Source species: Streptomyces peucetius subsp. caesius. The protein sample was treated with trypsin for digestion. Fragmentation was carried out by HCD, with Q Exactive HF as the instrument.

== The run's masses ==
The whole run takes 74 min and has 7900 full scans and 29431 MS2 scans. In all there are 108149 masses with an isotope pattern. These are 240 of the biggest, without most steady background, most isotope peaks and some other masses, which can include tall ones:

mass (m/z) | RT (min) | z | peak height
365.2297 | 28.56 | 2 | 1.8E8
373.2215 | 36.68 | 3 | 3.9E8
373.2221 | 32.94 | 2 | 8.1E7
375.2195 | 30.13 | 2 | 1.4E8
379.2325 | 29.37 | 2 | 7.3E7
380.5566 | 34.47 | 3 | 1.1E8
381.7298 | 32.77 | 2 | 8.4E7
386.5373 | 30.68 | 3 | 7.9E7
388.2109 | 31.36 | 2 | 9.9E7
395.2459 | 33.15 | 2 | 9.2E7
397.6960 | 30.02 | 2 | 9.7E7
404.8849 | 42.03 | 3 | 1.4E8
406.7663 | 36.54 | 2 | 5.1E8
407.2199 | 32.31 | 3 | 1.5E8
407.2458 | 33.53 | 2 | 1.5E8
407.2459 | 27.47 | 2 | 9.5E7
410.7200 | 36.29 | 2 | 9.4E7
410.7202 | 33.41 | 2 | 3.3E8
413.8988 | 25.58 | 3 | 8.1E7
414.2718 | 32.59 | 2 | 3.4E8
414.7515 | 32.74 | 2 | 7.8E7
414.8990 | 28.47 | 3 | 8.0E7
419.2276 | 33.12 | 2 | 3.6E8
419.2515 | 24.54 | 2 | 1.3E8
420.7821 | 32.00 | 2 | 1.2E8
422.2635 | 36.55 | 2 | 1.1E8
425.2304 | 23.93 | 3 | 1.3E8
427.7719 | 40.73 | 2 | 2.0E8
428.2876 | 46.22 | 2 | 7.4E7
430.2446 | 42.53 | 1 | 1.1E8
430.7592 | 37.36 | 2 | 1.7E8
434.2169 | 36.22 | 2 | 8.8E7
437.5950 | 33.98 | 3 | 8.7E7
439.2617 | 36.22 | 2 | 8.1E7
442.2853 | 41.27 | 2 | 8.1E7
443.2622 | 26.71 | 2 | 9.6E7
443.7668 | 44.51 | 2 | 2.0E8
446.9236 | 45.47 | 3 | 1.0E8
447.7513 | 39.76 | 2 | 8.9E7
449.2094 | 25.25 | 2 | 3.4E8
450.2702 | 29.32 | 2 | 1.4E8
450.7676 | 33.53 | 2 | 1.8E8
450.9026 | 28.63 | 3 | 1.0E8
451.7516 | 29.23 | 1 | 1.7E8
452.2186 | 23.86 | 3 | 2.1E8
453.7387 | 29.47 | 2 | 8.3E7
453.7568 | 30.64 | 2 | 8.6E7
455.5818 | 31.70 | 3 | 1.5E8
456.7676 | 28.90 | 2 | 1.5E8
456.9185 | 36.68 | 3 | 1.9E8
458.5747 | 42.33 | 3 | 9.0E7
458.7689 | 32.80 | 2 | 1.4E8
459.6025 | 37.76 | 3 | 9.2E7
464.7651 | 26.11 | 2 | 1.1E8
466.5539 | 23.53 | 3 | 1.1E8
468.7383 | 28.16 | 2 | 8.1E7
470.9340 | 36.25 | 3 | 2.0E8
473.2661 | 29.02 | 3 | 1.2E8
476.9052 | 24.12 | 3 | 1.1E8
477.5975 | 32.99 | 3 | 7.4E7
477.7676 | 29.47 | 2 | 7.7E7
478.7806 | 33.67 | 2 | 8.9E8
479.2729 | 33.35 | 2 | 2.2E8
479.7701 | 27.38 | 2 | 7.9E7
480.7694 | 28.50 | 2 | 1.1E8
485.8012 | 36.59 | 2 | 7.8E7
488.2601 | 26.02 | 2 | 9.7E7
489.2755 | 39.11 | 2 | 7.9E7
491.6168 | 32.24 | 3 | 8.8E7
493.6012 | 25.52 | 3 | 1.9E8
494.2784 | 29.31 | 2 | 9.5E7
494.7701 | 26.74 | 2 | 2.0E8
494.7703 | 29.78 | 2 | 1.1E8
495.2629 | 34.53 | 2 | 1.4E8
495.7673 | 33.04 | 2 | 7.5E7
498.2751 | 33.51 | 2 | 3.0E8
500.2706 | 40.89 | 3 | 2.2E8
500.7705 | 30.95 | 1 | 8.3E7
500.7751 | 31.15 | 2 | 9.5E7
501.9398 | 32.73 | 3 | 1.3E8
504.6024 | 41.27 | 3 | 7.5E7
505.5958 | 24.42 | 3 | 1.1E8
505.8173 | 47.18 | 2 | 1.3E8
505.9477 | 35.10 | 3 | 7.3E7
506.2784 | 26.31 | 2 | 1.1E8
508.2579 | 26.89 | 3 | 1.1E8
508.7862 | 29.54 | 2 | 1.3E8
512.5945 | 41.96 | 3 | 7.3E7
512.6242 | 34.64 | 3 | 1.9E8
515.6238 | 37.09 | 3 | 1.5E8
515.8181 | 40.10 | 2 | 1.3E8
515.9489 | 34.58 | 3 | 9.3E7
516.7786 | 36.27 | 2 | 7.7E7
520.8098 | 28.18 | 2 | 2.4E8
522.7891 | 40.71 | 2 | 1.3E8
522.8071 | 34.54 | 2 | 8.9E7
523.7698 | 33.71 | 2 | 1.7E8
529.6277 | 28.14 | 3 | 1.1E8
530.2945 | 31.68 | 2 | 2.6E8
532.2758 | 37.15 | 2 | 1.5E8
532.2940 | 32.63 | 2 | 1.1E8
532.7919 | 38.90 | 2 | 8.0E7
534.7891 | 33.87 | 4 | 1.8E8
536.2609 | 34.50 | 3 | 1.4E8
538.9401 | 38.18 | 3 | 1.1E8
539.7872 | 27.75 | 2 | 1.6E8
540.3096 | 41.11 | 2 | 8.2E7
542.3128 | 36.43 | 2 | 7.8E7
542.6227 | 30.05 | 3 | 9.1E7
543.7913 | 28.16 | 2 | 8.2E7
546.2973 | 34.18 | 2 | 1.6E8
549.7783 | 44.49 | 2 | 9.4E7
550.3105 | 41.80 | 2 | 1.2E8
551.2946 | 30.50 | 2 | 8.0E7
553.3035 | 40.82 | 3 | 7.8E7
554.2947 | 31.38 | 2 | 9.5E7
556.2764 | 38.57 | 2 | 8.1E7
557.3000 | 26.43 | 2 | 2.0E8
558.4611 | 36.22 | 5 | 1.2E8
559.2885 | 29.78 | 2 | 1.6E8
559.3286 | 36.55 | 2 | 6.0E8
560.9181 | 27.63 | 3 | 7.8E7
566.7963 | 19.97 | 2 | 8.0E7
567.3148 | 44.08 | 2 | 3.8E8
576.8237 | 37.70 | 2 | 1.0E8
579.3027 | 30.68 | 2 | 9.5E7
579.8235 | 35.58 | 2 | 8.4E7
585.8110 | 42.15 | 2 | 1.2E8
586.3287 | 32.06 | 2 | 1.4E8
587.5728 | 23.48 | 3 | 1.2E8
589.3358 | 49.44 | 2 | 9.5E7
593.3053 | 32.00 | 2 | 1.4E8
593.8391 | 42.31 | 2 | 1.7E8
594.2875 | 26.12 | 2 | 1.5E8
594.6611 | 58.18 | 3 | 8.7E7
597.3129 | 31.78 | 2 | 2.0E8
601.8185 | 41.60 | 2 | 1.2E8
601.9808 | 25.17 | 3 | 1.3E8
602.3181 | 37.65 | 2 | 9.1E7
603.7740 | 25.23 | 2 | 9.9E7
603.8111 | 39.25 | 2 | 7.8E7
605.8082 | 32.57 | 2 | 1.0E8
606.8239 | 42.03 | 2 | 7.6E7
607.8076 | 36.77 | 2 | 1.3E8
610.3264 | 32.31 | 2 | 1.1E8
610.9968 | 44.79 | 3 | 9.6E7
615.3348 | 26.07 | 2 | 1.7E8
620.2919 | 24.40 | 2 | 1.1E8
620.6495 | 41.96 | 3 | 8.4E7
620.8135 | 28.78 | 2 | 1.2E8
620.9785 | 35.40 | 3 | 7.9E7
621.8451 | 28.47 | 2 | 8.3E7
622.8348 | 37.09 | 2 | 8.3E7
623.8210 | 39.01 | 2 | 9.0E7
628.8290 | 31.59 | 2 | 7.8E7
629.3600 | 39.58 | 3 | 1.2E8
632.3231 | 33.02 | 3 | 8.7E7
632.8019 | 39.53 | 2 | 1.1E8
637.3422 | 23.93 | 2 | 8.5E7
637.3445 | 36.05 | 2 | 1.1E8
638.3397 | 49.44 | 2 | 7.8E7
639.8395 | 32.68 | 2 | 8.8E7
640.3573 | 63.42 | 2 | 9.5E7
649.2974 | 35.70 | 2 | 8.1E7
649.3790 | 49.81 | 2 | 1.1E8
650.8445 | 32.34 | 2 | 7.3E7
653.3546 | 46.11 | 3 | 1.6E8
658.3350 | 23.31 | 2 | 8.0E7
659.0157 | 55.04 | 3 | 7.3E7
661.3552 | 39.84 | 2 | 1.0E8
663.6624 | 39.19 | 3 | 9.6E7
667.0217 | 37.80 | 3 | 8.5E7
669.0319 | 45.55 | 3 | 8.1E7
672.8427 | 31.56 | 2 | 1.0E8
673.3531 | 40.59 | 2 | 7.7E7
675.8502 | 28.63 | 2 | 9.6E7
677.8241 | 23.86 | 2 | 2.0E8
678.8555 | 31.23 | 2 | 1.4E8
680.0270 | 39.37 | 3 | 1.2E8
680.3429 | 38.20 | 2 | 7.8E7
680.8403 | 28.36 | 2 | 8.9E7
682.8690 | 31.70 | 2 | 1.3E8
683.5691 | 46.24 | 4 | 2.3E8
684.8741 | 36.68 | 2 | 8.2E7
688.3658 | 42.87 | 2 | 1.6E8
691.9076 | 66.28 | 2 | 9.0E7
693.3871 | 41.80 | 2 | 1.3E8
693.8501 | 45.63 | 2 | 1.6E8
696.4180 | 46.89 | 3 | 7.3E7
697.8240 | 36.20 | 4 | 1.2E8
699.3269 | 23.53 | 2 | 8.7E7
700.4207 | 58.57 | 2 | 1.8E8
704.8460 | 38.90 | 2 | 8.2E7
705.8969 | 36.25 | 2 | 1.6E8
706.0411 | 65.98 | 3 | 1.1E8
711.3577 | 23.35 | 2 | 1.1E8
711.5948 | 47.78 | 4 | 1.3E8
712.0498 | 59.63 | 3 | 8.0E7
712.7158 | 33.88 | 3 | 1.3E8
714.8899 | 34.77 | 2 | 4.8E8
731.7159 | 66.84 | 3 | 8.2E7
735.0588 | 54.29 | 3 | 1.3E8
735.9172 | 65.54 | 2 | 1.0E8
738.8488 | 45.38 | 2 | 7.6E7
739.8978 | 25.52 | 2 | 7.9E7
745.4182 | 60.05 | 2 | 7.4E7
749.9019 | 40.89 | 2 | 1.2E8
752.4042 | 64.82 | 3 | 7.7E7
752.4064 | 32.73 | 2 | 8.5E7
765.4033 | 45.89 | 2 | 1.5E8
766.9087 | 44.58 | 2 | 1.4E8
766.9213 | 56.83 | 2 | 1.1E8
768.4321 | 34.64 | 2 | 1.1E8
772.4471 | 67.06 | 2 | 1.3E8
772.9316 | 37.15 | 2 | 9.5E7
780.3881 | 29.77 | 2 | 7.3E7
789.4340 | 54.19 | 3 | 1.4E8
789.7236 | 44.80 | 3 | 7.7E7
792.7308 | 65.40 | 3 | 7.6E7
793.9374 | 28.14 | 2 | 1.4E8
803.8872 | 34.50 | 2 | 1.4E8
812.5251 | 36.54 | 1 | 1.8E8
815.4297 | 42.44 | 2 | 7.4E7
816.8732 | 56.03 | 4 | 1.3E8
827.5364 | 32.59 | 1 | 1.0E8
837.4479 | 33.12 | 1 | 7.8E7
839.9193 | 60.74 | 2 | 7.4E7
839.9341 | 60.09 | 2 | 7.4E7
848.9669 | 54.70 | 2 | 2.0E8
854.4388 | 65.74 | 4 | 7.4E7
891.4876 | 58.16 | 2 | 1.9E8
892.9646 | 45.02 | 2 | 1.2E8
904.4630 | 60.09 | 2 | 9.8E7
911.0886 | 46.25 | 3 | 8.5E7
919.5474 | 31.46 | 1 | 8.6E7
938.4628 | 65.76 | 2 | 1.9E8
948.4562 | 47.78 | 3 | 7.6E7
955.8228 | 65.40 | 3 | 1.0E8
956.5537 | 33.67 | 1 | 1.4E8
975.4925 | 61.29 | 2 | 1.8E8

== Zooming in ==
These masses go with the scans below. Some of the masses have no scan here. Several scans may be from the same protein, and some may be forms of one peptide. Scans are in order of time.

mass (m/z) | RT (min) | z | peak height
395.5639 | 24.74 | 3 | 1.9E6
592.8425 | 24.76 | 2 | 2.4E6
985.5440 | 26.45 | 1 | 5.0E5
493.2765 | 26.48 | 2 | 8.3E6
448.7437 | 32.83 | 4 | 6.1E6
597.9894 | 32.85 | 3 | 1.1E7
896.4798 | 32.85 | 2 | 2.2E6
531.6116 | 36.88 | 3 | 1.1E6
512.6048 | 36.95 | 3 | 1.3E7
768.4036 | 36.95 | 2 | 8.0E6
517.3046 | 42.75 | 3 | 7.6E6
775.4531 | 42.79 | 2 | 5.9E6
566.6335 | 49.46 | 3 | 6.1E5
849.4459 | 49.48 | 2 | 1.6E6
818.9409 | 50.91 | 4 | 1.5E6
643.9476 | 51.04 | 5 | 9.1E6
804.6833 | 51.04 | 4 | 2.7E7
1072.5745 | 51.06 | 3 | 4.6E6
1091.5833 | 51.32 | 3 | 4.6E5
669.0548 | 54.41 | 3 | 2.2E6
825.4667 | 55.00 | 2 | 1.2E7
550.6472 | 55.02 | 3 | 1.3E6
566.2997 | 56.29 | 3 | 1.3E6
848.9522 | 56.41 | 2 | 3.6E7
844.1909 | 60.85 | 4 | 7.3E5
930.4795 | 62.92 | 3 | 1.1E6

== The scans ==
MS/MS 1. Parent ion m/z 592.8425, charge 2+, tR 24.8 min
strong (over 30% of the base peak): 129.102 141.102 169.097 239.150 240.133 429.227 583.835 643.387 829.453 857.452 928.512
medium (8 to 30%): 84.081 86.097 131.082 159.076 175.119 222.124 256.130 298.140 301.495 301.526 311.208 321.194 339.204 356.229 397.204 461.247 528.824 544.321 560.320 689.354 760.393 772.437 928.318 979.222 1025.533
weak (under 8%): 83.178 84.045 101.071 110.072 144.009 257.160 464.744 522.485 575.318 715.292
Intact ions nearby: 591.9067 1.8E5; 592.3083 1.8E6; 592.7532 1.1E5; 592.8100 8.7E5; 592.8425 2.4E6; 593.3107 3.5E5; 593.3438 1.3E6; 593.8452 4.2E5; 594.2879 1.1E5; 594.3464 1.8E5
Top hit: QKVGEVAANIR
Assignment confidence: 99%
Fragment annotation: 829.453 is y8, 239.150 is b2-H2O, 928.512 is y9, 240.133 is b2-NH3, 583.835 is parent-H2O^2, 643.387 is y6, 84.081 is Imm-K-NH3, 544.321 is y5, 175.119 is y1, 339.204 is b3-NH3, 86.097 is Imm-L/I, 772.437 is y7, 356.229 is b3, 101.071 is a1, 257.160 is b2, 84.045 is Imm-E-H2O
Probable co-eluting peptide: SAPAPAEVASAGR [z=2] - 159.076 is b2, 256.130 is b3, 461.247 is y5, 689.354 is y7, 760.393 is y8, 857.452 is y9, 1025.533 is y11

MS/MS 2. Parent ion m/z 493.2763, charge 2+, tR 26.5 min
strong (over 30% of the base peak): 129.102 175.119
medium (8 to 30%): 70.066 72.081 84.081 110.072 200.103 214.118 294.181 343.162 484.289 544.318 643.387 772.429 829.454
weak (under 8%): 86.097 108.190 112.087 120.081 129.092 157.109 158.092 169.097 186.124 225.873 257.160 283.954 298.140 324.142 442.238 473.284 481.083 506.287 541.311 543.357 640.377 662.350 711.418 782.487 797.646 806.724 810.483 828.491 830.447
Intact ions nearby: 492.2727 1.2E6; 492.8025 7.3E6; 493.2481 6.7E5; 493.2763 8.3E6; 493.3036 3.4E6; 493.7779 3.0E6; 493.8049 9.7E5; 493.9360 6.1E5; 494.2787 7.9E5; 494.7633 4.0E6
Against scan 1, the neutral mass is about 199.13 Da lighter. Shared peaks include that scan's y1, y5, y6, y7 and y8.
Top hit: (+57.02)-VGEVAANIR
Assignment confidence: 85%
Other contenders: anything else, probability 15%
Fragment annotation: 129.102 is a1, 175.119 is y1, 544.318 is y5, 829.454 is y8, 214.118 is b2, 643.387 is y6, 72.081 is Imm-V, 772.429 is y7, 343.162 is b3, 473.284 is y4, 86.097 is Imm-L/I, 157.109 is y1-H2O, 186.124 is a2, 158.092 is y1-NH3, 112.087 is Imm-R-NH3

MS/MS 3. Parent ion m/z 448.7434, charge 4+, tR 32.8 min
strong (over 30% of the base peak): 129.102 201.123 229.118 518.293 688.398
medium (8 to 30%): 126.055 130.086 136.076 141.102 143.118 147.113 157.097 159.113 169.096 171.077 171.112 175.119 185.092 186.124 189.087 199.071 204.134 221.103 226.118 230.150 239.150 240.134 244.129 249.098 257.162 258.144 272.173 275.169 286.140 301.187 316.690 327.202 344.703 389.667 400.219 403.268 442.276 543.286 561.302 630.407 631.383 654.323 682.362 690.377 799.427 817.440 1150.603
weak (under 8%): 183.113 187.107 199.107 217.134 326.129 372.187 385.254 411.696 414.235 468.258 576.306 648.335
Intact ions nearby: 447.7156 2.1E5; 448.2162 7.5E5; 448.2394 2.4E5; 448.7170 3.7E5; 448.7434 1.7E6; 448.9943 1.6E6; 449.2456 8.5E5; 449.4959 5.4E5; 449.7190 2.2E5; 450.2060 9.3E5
Top hit: VESPTKFSVEGIDKQK
Assignment confidence: 99%
Fragment annotation: 129.102 is y1-H2O, 201.123 is a2, 688.398 is y6, 518.293 is y4, 229.118 is b2, 130.086 is y1-NH3, 147.113 is y1, 817.440 is y7, 403.268 is y3, 258.144 is y2-NH3, 275.169 is y2, 257.162 is y2-H2O, 799.427 is y7-H2O, 327.202 is internal PTK, 400.219 is y7-H2O^2, 631.383 is y5, 1150.603 is y10, 344.703 is y6^2, 561.302 is internal PTKFS, 690.377 is y12^2, 286.140 is internal SPT, 372.187 is internal DKQ, 385.254 is y3-H2O, 414.235 is internal SPTK

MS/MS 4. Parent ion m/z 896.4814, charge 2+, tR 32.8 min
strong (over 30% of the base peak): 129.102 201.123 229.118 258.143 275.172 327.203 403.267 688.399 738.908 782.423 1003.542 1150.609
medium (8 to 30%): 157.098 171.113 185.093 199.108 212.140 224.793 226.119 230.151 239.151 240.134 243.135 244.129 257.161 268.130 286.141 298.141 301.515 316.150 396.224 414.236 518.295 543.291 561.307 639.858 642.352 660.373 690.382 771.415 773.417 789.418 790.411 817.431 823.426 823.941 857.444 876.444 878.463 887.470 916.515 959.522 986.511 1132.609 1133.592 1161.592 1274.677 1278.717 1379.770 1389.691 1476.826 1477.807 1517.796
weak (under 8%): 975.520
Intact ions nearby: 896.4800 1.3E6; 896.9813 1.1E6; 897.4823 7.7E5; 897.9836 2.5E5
The same neutral mass as scan 3, in a different charge state and at about the same time. The peaks in common include that scan's b2, y2, y3, y4, y6, y7, y10 and y12^2.
Top hit: VESPTKFSVEGIDKQK
Assignment confidence: 99%
Fragment annotation: 129.102 is y1-H2O, 1150.609 is y10, 782.423 is y14^2, 403.267 is y3, 327.203 is internal PTK, 1003.542 is y9, 258.143 is y2-NH3, 738.908 is y13^2, 229.118 is b2, 275.172 is y2, 688.399 is y6, 201.123 is a2, 257.161 is y2-H2O, 518.295 is y4, 887.470 is parent-H2O^2, 789.418 is b7, 414.236 is internal SPTK, 244.129 is internal DK, 1389.691 is b13, 1476.826 is y13, 916.515 is y8, 230.151 is internal TK, 876.444 is b8, 316.150 is b3, 817.431 is y7, 199.108 is internal PT, 1278.717 is y11, 823.426 is b15^2, 286.141 is internal SPT, 561.307 is internal PTKFS, 212.140 is internal TK-H2O, 773.417 is y14-H2O^2, 1379.770 is y12, 1161.592 is b11, 771.415 is b7-H2O, 1517.796 is b14, 642.352 is b6, 171.113 is internal GI, 157.098 is internal SP-CO, 639.858 is y11^2, 1132.609 is y10-H2O, 268.130 is internal SPT-H2O, 1274.677 is b12, 298.141 is b3-H2O, 986.511 is y9-NH3, 660.373 is internal PTKFSV, 1133.592 is y10-NH3, 185.093 is internal SP, 690.382 is y12^2, 975.520 is b9

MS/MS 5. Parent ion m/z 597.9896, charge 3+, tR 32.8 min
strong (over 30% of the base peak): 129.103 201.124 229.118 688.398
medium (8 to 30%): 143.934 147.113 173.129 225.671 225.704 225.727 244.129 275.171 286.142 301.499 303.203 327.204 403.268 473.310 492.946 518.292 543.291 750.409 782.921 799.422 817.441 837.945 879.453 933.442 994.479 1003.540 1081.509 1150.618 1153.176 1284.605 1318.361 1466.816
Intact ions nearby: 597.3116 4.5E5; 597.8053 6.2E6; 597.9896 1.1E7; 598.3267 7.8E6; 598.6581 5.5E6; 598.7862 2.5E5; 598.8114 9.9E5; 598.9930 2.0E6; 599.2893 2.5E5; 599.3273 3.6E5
The same neutral mass as scan 4, at another charge and at about the same time. Recurring here: scan 4's b2, y2, y3, y4, y6, y7, y9 and y10.
Top hit: VESPTKFSVEGIDKQK
Assignment confidence: 99%
Fragment annotation: 201.124 is a2, 229.118 is b2, 129.103 is y1-H2O, 688.398 is y6, 817.441 is y7, 1150.618 is y10, 518.292 is y4, 403.268 is y3, 837.945 is y15-H2O^2, 1003.540 is y9, 147.113 is y1, 244.129 is internal DK, 799.422 is y7-H2O, 327.204 is internal PTK, 286.142 is internal SPT, 275.171 is y2

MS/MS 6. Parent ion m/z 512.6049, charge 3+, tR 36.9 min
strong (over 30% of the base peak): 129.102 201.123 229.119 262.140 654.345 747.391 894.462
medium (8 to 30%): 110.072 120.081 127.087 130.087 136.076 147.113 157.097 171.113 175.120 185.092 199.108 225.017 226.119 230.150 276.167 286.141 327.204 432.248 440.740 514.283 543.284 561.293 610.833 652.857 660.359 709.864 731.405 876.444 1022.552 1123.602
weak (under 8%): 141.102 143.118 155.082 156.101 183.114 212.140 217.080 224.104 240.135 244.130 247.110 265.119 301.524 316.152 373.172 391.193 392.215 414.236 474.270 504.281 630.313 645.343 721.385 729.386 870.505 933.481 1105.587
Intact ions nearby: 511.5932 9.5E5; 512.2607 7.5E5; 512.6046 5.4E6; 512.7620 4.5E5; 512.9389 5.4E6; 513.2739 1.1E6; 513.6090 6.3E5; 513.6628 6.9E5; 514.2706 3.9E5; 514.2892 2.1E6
Against scan 3, the neutral mass is about 256.15 Da lighter. Recurring here: that scan's b2 and y1. Shifted by that mass: scan 3's y4 to 262.140 (y2 here), y6 to 432.248 (y4 here), y7 to 561.293 (y5 here), y10 to 894.462 (y8 here).
Top hit: VESPTKFSVEGIDK
Assignment confidence: 99%
Fragment annotation: 201.123 is a2, 129.102 is y1-H2O, 229.119 is b2, 894.462 is y8, 747.391 is y7, 262.140 is y2, 654.345 is y12^2, 561.293 is y5, 432.248 is y4, 147.113 is y1, 610.833 is y11^2, 1022.552 is y9, 157.097 is internal SP-CO, 130.087 is y1-NH3, 120.081 is Imm-F, 230.150 is internal TK, 171.113 is internal GI, 185.092 is internal SP, 327.204 is internal PTK, 1123.602 is y10, 709.864 is y13-H2O^2, 199.108 is internal PT, 543.284 is y5-H2O, 660.359 is y6, 876.444 is b8, 286.141 is internal SPT, 143.118 is internal GI-CO, 316.152 is b3, 212.140 is internal TK-H2O, 414.236 is y4-H2O, 373.172 is internal SVEG, 645.343 is y12-H2O^2, 729.386 is y7-H2O, 474.270 is internal PTKF, 1105.587 is y10-H2O, 244.130 is y2-H2O

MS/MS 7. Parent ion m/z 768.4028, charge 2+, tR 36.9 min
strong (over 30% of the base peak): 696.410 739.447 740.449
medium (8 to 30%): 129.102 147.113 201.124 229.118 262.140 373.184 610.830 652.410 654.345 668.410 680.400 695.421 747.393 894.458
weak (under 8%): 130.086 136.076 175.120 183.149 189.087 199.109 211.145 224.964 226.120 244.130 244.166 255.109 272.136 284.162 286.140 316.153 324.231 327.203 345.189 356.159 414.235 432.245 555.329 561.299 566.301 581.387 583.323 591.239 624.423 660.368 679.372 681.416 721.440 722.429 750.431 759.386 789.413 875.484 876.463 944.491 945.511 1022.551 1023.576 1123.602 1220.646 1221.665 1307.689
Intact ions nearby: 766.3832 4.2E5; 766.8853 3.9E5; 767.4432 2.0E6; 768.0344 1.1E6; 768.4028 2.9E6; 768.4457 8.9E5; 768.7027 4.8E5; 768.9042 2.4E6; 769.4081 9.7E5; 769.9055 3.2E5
Same neutral mass as scan 6, in a different charge state and at about the same time. The peaks in common include that scan's y2, y4, y7, y8, y9, y10, y11^2 and y12^2.
Top hit: VESPTKFSVEGIDK
Assignment confidence: 99%
Fragment annotation: 654.345 is y12^2, 262.140 is y2, 229.118 is b2, 201.124 is a2, 894.458 is y8, 129.102 is y1-H2O, 147.113 is y1, 610.830 is y11^2, 747.393 is y7, 432.245 is y4, 1220.646 is y11, 1307.689 is y12, 327.203 is internal PTK, 130.086 is y1-NH3, 1022.551 is y9, 316.153 is b3, 1123.602 is y10, 414.235 is y4-H2O, 789.413 is b7, 660.368 is internal PTKFSV, 286.140 is internal SPT, 244.130 is y2-H2O

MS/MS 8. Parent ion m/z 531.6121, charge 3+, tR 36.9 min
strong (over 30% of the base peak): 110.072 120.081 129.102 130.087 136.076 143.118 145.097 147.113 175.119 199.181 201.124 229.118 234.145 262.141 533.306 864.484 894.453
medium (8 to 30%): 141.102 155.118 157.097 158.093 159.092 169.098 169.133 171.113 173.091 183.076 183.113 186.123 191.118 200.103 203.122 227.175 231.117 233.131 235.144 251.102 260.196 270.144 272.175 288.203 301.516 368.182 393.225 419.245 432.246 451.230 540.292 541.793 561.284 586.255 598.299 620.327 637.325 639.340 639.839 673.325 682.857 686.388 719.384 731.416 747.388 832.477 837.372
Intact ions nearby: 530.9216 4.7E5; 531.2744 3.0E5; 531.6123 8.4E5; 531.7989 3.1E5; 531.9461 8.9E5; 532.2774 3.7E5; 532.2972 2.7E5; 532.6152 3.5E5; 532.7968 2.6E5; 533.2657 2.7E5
Relative to scan 6, the neutral mass is about 57.02 Da heavier. Recurring here: scan 6's b2, y1, y2, y4, y5, y7 and y8. Moved by the same mass, divided by the ion's charge: that scan's y11^2 to 639.340, y12^2 to 682.857.
Top hit: VESPTK(+57.02)FSVEGIDK
Assignment confidence: 90%
Fragment annotation: 201.124 is a2, 129.102 is y1-H2O, 229.118 is b2, 120.081 is Imm-F, 147.113 is y1, 262.141 is y2, 130.087 is y1-NH3, 894.453 is y8, 747.388 is y7, 682.857 is y12^2, 432.246 is y4, 639.839 is y11^2 iso1, 561.284 is y5, 639.340 is y11^2, 540.292 is y9^2

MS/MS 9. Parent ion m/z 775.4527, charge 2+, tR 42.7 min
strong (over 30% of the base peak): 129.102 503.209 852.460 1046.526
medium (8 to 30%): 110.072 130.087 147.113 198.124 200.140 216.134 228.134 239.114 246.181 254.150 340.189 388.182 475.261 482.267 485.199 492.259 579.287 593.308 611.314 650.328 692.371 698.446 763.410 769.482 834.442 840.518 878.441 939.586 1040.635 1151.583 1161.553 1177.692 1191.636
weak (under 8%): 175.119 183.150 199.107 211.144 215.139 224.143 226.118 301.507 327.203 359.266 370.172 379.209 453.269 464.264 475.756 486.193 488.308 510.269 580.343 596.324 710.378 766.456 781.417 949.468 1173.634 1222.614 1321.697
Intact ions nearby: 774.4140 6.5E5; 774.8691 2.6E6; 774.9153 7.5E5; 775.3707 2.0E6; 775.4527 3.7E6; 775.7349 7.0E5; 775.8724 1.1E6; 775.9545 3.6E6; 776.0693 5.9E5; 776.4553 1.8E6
Top hit: GTLTHTVAAPIEIVK
Assignment confidence: 99%
Fragment annotation: 129.102 is y1-H2O, 852.460 is b9, 763.410 is b8-H2O, 1040.635 is y10, 147.113 is y1, 340.189 is internal PIE, 246.181 is y2, 110.072 is Imm-H, 1191.636 is b12, 840.518 is y8, 239.114 is internal TH, 939.586 is y9, 698.446 is y6, 254.150 is b3-H2O, 130.087 is y1-NH3, 475.261 is b10^2, 1177.692 is y11, 593.308 is b6-H2O, 834.442 is b9-H2O, 611.314 is b6, 769.482 is y7, 492.259 is b5-H2O, 692.371 is b7-H2O, 510.269 is b5, 211.144 is internal PI, 580.343 is y11-H2O^2, 359.266 is y3, 710.378 is b7, 453.269 is internal PIEI, 488.308 is y4, 215.139 is internal TL, 183.150 is internal PI-CO, 781.417 is b8, 1173.634 is b12-H2O, 596.324 is b12^2
Probable co-eluting peptide: DGSKDPADLAAEFGR [z=2] - 175.119 is y1, 379.209 is y3, 388.182 is b4, 503.209 is b5, 579.287 is y5, 650.328 is y6, 878.441 is y8, 949.468 is y9, 1046.526 is y10, 1161.553 is y11

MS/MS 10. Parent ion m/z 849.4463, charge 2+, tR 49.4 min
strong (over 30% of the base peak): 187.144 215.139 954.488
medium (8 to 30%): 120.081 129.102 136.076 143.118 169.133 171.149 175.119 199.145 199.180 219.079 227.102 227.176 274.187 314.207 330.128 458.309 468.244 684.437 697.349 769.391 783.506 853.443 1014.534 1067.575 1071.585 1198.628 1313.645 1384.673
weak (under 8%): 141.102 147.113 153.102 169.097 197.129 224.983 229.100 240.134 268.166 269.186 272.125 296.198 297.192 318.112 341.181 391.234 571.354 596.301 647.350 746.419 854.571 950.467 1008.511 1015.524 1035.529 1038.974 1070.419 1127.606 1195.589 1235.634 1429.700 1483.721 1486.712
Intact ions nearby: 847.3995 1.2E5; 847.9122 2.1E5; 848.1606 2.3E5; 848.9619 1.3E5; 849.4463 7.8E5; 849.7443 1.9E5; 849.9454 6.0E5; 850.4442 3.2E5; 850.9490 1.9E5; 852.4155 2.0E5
Top hit: TLVAN(+0.98)MITGVTQGYTK
Assignment confidence: 99%
Fragment annotation: 215.139 is b2, 187.144 is a2, 954.488 is y9, 1067.575 is y10, 1313.645 is y12, 314.207 is b3, 1384.673 is y13, 129.102 is y1-H2O, 853.443 is y8, 697.349 is y6, 468.244 is y4, 136.076 is Imm-Y, 318.112 is internal AN(+0.98)M, 147.113 is y1, 596.301 is y5, 197.129 is b2-H2O, 296.198 is b3-H2O

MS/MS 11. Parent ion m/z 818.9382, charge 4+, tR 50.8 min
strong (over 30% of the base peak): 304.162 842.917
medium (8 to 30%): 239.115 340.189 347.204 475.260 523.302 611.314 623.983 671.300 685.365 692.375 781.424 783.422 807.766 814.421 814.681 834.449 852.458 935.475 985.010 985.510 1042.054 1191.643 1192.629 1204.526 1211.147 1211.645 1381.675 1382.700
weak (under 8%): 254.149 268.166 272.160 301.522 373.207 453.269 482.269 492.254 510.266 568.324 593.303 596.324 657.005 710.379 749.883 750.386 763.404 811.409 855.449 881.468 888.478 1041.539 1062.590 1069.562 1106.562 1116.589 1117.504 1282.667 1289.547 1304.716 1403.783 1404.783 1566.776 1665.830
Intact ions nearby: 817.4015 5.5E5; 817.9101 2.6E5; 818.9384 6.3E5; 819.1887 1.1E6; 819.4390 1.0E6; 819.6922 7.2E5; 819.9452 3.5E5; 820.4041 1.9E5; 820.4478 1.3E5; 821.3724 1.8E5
Compared with scan 9, this peptide measures about 1722.83 Da heavier. The peaks in common include that scan's b5, b6, b7, b8, b9, b10^2, b12 and b12^2.
Top hit: GTLTHTVAAPIEIVK(+57.02)GEEGVLNVTRPNDER
Assignment confidence: 75%
Other contenders: anything else, probability 25%
Fragment annotation: 304.162 is y2, 842.917 is y15^2, 852.458 is b9, 935.475 is y16^2, 985.510 is y17^2 iso1, 340.189 is internal PIE, 1191.643 is b12, 1211.645 is y21^2 iso1, 985.010 is y17^2, 814.421 is y14^2, 807.766 is y21^3, 814.681 is parent-NH3^4, 239.115 is internal TH, 475.260 is b10^2, 781.424 is b8, 834.449 is b9-H2O, 611.314 is b6, 1211.147 is y21^2, 685.365 is y12^2, 692.375 is b7-H2O, 623.983 is y16^3, 510.266 is b5, 482.269 is a5, 272.160 is b3, 657.005 is y17^3, 1304.716 is b13, 750.386 is y13^2 iso1, 749.883 is y13^2, 1041.539 is y18^2, 492.254 is b5-H2O, 453.269 is internal PIEI, 254.149 is b3-H2O, 596.324 is b12^2, 1404.783 is b14 iso1, 710.379 is b7, 763.404 is b8-H2O, 1403.783 is b14, 373.207 is b4, 593.303 is b6-H2O, 1062.590 is b11

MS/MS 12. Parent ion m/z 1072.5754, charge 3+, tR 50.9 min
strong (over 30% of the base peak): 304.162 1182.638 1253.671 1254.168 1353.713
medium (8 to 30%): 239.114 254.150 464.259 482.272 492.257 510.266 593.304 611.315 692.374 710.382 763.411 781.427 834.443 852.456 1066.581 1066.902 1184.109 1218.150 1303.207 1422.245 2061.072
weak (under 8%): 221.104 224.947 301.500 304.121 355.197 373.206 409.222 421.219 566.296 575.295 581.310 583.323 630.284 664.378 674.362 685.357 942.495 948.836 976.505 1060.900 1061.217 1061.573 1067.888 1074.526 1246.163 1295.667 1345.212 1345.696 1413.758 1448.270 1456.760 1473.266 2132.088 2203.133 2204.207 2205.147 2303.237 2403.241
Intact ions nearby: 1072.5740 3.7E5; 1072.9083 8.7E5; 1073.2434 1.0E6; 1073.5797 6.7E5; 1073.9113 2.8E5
Compared with scan 9, the neutral mass is about 1665.81 Da heavier. Shared peaks include scan 9's b5, b6, b7, b8 and b9.
Top hit: GTLTHTVAAPIEIVKGEEGVLNVTRPNDER
Assignment confidence: 90%
Fragment annotation: 304.162 is y2, 1254.168 is y23^2 iso1, 1353.713 is y25^2, 1253.671 is y23^2, 1182.638 is y21^2, 1066.902 is parent-NH3^3, 1303.207 is y24^2, 611.315 is b6, 692.374 is b7-H2O, 1218.150 is y22^2, 852.456 is b9, 239.114 is internal TH, 1066.581 is parent-H2O^3, 593.304 is b6-H2O, 482.272 is a5, 510.266 is b5, 492.257 is b5-H2O, 781.427 is b8, 710.382 is b7, 834.443 is b9-H2O, 763.411 is b8-H2O, 1422.245 is y26^2, 254.150 is b3-H2O, 630.284 is y5, 373.206 is b4, 1456.760 is b28^2, 685.357 is y12^2, 583.323 is a6, 355.197 is b4-H2O, 221.104 is internal TH-H2O, 1345.212 is y25-NH3^2, 1295.667 is y11-NH3, 409.222 is internal HTVA, 1448.270 is b28-NH3^2, 1413.758 is y26-NH3^2

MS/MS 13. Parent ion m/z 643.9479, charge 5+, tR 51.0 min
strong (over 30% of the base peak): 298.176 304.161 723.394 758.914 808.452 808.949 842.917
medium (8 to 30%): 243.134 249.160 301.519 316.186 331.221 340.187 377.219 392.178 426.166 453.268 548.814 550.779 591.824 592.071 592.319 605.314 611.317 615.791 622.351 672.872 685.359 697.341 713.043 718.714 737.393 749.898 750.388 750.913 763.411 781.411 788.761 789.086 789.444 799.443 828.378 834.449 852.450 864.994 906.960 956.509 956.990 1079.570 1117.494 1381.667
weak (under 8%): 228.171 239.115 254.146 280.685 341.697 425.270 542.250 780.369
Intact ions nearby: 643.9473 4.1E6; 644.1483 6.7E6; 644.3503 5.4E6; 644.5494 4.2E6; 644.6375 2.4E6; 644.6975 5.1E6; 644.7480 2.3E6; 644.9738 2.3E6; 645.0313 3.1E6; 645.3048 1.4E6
Same neutral mass as scan 12, at another charge and at about the same time. The peaks in common include that scan's b6, b8, b9, y2 and y12^2.
Top hit: GTLTHTVAAPIEIVKGEEGVLNVTRPNDER
Assignment confidence: 90%
Fragment annotation: 304.161 is y2, 842.917 is y15^2, 298.176 is internal TLT-H2O, 340.187 is internal PIE, 906.960 is y16^2, 956.509 is y17^2, 718.714 is y19^3, 781.411 is b8, 852.450 is b9, 453.268 is internal PIEI, 834.449 is b9-H2O, 749.898 is y13^2, 316.186 is internal TLT, 685.359 is y12^2, 550.779 is y9^2, 788.761 is y21^3, 763.411 is b8-H2O, 611.317 is b6, 254.146 is b3-H2O

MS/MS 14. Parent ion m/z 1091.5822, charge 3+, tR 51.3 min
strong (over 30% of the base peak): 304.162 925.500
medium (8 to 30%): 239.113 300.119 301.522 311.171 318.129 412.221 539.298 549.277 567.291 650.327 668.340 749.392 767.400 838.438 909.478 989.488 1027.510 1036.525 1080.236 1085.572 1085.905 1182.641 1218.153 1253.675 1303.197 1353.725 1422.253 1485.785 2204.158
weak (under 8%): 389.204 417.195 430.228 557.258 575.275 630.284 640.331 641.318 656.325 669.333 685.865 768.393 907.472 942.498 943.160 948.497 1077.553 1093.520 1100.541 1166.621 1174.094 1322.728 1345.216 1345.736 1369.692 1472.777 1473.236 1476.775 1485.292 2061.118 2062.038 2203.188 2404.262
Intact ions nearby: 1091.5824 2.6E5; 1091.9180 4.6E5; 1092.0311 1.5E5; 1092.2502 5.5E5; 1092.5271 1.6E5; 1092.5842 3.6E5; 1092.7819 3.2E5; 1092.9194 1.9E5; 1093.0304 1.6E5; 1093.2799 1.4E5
Top hit: (+57.02)-GTLTHTVAAPIEIVKGEEGVLNVTRPNDER
Assignment confidence: 40%
Other contenders: anything else, probability 60%
Fragment annotation: 304.162 is y2, 1182.641 is y21^2, 1085.905 is parent-NH3^3, 1253.675 is y23^2, 1353.725 is y25^2, 1303.197 is y24^2, 668.340 is b6, 838.438 is b8, 749.392 is b7-H2O, 1218.153 is y22^2, 650.327 is b6-H2O, 909.478 is b9, 567.291 is b5, 1485.785 is b28^2 iso1, 767.400 is b7, 311.171 is b3-H2O, 1085.572 is parent-H2O^3, 1422.253 is y26^2, 549.277 is b5-H2O, 239.113 is internal TH, 412.221 is b4-H2O, 1472.777 is y27^2, 630.284 is y5, 1485.292 is b28^2, 1100.541 is y9, 1476.775 is b28-NH3^2, 1369.692 is y12, 1174.094 is y21-NH3^2, 1345.216 is y25-NH3^2, 1077.553 is y19^2, 430.228 is b4

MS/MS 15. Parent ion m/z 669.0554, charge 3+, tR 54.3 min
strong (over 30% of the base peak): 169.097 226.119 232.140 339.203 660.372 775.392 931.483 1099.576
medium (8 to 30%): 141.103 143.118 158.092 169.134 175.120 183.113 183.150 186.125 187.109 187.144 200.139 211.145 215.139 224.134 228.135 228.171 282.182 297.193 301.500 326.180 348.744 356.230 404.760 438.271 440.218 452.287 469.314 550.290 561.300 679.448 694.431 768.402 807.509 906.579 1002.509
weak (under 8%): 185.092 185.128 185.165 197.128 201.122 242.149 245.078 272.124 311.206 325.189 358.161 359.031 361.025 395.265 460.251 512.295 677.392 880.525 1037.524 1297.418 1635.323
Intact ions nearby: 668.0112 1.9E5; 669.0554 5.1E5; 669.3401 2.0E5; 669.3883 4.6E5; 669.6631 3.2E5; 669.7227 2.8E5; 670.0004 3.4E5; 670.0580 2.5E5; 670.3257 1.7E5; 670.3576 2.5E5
Top hit: (+57.02)-IGKLPIQVPAGVDVTIDGR
Assignment confidence: 70%
Other contenders: anything else, probability 30%
Fragment annotation: 1099.576 is y11, 232.140 is y2, 226.119 is internal PAG, 931.483 is y9, 775.392 is y7, 339.203 is b3-NH3, 660.372 is y6, 169.097 is internal PA, 175.120 is y1, 141.103 is internal PA-CO, 807.509 is b7, 183.150 is internal LP-CO, 679.448 is b6, 469.314 is b4, 561.300 is y5, 187.144 is internal TI-CO, 452.287 is b4-NH3, 438.271 is internal PIQV, 550.290 is y11^2, 906.579 is b8, 183.113 is internal VT-H2O, 211.145 is internal LP, 356.230 is b3, 158.092 is y1-NH3, 440.218 is internal PAGVD, 186.125 is internal GK, 228.135 is b2, 169.134 is internal VP-CO, 200.139 is a2, 215.139 is internal TI, 143.118 is a1, 460.251 is y4, 242.149 is internal IQ, 272.124 is internal GVD, 197.128 is internal VP, 325.189 is internal QVP, 201.122 is internal VT

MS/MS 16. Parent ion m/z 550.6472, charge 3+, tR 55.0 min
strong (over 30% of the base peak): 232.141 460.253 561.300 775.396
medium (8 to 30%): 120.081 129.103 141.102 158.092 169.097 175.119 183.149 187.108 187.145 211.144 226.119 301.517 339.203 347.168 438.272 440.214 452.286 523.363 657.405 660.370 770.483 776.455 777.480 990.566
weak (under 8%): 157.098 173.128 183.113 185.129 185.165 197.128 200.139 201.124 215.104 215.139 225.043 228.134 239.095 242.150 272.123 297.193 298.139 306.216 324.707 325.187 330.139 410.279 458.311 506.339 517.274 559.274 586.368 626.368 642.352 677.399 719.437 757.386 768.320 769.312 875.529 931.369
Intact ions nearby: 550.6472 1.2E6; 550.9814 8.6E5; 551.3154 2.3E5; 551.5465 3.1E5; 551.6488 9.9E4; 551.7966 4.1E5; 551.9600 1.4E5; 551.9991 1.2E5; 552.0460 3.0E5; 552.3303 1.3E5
Top hit: LPIQVPAGVDVTIDGR
Assignment confidence: 99%
Fragment annotation: 232.141 is y2, 561.300 is y5, 775.396 is y7, 460.253 is y4, 339.203 is internal PIQ, 438.272 is internal PIQV, 452.286 is b4, 347.168 is y3, 660.370 is y6, 187.108 is internal VD-CO, 175.119 is y1, 440.214 is internal PAGVD, 990.566 is b10, 187.145 is internal TI-CO, 211.144 is b2, 129.103 is internal GV-CO, 183.149 is a2, 169.097 is internal PA, 141.102 is internal PA-CO, 158.092 is y1-NH3, 226.119 is internal PAG, 215.104 is internal VD, 157.098 is internal GV, 201.124 is internal VT, 272.123 is internal GVD, 757.386 is y7-H2O, 719.437 is b7, 228.134 is internal QV, 330.139 is y3-NH3, 173.128 is internal VT-CO, 242.150 is internal IQ, 215.139 is internal TI, 875.529 is b9, 183.113 is internal VT-H2O, 200.139 is internal QV-CO, 306.216 is b3-H2O, 325.187 is internal QVP, 642.352 is y6-H2O, 197.128 is internal VP
Probable co-eluting peptide: KTDDVAGDGTTTATVLAQALVR [z=4] - 458.311 is y4, 559.274 is b5, 586.368 is y5, 657.405 is y6

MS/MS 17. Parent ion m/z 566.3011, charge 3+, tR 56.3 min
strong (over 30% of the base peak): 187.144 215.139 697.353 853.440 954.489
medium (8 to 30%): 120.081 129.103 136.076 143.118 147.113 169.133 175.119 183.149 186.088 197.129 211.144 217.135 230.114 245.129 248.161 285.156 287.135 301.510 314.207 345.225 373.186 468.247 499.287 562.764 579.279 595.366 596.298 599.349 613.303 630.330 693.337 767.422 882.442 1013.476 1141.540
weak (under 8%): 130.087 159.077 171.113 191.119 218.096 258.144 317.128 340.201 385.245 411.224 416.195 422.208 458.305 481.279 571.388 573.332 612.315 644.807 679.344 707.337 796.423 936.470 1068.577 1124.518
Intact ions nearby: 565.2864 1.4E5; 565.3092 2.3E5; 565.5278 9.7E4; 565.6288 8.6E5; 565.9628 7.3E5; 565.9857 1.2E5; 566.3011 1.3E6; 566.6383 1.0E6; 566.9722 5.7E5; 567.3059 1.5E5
Relative to scan 10, this peptide measures about 1.00 Da lighter. Shared peaks include scan 10's b2, b3, y1, y4, y5, y6, y8 and y9.
Top hit: TLVANMITGVTQGYTK
Assignment confidence: 90%
Fragment annotation: 187.144 is a2, 954.489 is y9, 697.353 is y6, 215.139 is b2, 853.440 is y8, 468.247 is y4, 197.129 is b2-H2O, 129.103 is y1-H2O, 630.330 is b6, 285.156 is internal VAN, 613.303 is b6-NH3, 248.161 is y2, 230.114 is internal TQ, 596.298 is y5, 147.113 is y1, 186.088 is internal AN, 499.287 is b5, 314.207 is b3, 143.118 is internal VA-CO, 579.279 is y5-NH3, 287.135 is internal TQG, 136.076 is Imm-Y, 796.423 is y7, 317.128 is internal ANM, 612.315 is b6-H2O, 171.113 is internal VA, 411.224 is y3, 679.344 is y6-H2O, 159.077 is internal TG, 416.195 is internal VANM, 481.279 is b5-H2O, 258.144 is internal TGV, 385.245 is b4, 130.087 is y1-NH3

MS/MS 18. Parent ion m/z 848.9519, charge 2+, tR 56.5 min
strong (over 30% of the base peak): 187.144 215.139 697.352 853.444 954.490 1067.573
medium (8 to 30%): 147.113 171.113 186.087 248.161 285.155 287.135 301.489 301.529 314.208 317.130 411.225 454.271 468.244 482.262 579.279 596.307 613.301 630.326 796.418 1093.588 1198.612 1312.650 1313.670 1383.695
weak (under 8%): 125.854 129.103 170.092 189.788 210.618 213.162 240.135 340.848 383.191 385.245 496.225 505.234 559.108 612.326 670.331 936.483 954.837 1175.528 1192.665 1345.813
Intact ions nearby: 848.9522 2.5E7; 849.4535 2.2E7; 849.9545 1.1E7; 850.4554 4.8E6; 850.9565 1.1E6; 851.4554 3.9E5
Same neutral mass as scan 17, in a different charge state and at about the same time. Recurring here: scan 17's y2, y3, y4, y5, y6, y7, y8 and y9.
Top hit: TLVANMITGVTQGYTK
Assignment confidence: 99%
Fragment annotation: 215.139 is b2, 187.144 is a2, 954.490 is y9, 1067.573 is y10, 853.444 is y8, 697.352 is y6, 314.208 is b3, 1383.695 is y13, 468.244 is y4, 1312.650 is y12, 482.262 is b5-NH3, 285.155 is internal VAN, 1198.612 is y11, 248.161 is y2, 171.113 is internal VA, 317.130 is internal ANM, 579.279 is y5-NH3, 186.087 is internal AN, 287.135 is internal TQG, 630.326 is b6, 411.225 is y3, 596.307 is y5, 613.301 is b6-NH3, 147.113 is y1, 796.418 is y7, 129.103 is y1-H2O, 936.483 is y9-H2O, 385.245 is b4, 213.162 is internal LV

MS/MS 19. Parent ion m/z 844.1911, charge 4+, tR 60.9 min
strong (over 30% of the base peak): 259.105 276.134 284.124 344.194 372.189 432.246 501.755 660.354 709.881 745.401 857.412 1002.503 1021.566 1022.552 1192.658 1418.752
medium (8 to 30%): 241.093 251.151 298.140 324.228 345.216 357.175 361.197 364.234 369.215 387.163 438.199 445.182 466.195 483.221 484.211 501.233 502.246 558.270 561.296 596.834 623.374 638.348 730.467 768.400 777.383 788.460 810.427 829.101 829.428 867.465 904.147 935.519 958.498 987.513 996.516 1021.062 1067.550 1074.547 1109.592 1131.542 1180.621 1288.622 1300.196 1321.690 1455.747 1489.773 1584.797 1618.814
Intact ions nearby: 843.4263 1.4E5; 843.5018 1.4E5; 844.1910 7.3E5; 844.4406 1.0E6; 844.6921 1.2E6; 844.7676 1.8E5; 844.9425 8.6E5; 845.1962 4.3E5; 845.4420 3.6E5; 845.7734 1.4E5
Top hit: GSNLEFQLGYSHPILVEAPEGISFKVESPTK
Assignment confidence: 99%
Fragment annotation: 1418.752 is y13, 259.105 is b3, 1022.552 is y9, 709.881 is y13^2, 344.194 is a4, 432.246 is y4, 1192.658 is y11, 276.134 is internal FQ, 1021.566 is y19^2 iso1, 284.124 is internal PEG, 660.354 is y6, 372.189 is b4, 745.401 is y14^2, 345.216 is y3, 561.296 is y5, 1021.062 is y19^2, 935.519 is y8, 829.428 is y23^3 iso1, 1489.773 is y14, 788.460 is y7, 1321.690 is y12, 357.175 is internal NLE, 596.834 is y11^2, 501.233 is b5, 484.211 is b5-NH3, 324.228 is internal PIL, 298.140 is internal EAP, 958.498 is y26^3, 241.093 is b3-H2O, 1618.814 is y15, 483.221 is b5-H2O, 829.101 is y23^3, 445.182 is internal GYSH, 623.374 is internal PILVEA

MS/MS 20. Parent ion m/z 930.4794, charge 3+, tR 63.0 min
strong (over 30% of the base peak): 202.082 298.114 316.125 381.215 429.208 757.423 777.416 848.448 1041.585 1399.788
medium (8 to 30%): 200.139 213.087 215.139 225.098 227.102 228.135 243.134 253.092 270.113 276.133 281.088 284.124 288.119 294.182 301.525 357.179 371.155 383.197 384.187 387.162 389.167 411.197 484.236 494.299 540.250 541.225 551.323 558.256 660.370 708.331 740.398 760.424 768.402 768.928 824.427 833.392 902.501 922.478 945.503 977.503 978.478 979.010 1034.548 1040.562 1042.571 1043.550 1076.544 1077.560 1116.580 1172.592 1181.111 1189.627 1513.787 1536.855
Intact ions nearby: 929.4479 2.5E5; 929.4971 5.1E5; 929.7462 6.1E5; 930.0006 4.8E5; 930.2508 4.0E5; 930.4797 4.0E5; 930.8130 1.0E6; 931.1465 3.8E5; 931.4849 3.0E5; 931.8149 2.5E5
Top hit: (+57.02)-GSNLEFQLGYSHPILVEAPEGISFK
Assignment confidence: 70%
Other contenders: anything else, probability 30%
Fragment annotation: 1399.788 is y13, 777.416 is y7, 316.125 is b3, 429.208 is b4, 381.215 is y3, 298.114 is b3-H2O, 848.448 is y8, 202.082 is b2, 551.323 is y5, 284.124 is internal PEG, 977.503 is y9, 541.225 is b5-NH3, 1116.580 is y20^2, 558.256 is b5, 1189.627 is y11, 1076.544 is y10, 228.135 is internal NL, 1172.592 is y21-NH3^2, 200.139 is internal NL-CO, 357.179 is internal NLE, 760.424 is y14-NH3^2, 294.182 is y2, 979.010 is y18^2, 922.478 is y17^2, 276.133 is internal FQ, 833.392 is b7, 1034.548 is y19-NH3^2, 540.250 is b5-H2O, 225.098 is internal SH, 1536.855 is y14, 411.197 is b4-H2O, 227.102 is internal PE, 1181.111 is y21^2, 215.139 is internal LE-CO, 243.134 is internal LE, 768.928 is y14^2, 494.299 is y4

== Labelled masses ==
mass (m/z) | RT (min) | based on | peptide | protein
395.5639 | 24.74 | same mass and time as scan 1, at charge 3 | QKVGEVAANIR | rplF
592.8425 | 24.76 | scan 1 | QKVGEVAANIR | rplF
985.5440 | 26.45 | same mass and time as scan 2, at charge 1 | (+57.02)-VGEVAANIR | rplF
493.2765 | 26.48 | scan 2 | (+57.02)-VGEVAANIR | rplF
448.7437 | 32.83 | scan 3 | VESPTKFSVEGIDKQK | rplF
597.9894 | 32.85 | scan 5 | VESPTKFSVEGIDKQK | rplF
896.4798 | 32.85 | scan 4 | VESPTKFSVEGIDKQK | rplF
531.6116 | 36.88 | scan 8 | VESPTK(+57.02)FSVEGIDK | rplF
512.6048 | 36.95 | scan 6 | VESPTKFSVEGIDK | rplF
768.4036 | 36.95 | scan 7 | VESPTKFSVEGIDK | rplF
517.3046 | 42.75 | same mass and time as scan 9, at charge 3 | GTLTHTVAAPIEIVK | rplF
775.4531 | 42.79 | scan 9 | GTLTHTVAAPIEIVK | rplF
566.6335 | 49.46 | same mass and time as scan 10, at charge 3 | TLVAN(+0.98)MITGVTQGYTK | rplF
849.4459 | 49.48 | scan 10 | TLVAN(+0.98)MITGVTQGYTK | rplF
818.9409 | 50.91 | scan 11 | GTLTHTVAAPIEIVK(+57.02)GEEGVLNVTRPNDER (uncertain) | rplF, if the peptide is right
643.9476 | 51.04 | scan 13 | GTLTHTVAAPIEIVKGEEGVLNVTRPNDER | rplF
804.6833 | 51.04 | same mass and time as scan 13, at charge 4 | GTLTHTVAAPIEIVKGEEGVLNVTRPNDER | rplF
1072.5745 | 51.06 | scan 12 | GTLTHTVAAPIEIVKGEEGVLNVTRPNDER | rplF
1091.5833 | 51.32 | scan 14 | (+57.02)-GTLTHTVAAPIEIVKGEEGVLNVTRPNDER (only a guess) | rplF, if the peptide is right
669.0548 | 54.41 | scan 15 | (+57.02)-IGKLPIQVPAGVDVTIDGR (uncertain) | rplF, if the peptide is right
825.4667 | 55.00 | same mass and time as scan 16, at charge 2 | LPIQVPAGVDVTIDGR | rplF
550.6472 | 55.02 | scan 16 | LPIQVPAGVDVTIDGR | rplF
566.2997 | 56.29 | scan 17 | TLVANMITGVTQGYTK | rplF
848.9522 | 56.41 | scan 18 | TLVANMITGVTQGYTK | rplF
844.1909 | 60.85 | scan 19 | GSNLEFQLGYSHPILVEAPEGISFKVESPTK | rplF
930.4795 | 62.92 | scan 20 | (+57.02)-GSNLEFQLGYSHPILVEAPEGISFK (uncertain) | rplF, if the peptide is right

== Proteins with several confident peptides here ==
- Scans 1, 2, 3, 4, 5, 6, 7, 8, 9, 10, 12, 13, 16, 17, 18 and 19: 9 peptides of Large ribosomal subunit protein uL6 (rplF, A0ABY6IA43). These scans cover residues 7-22, 31-60, 71-86 and 101-150 of its 179 residues. Scans 11, 14, 15 and 20 may belong here too.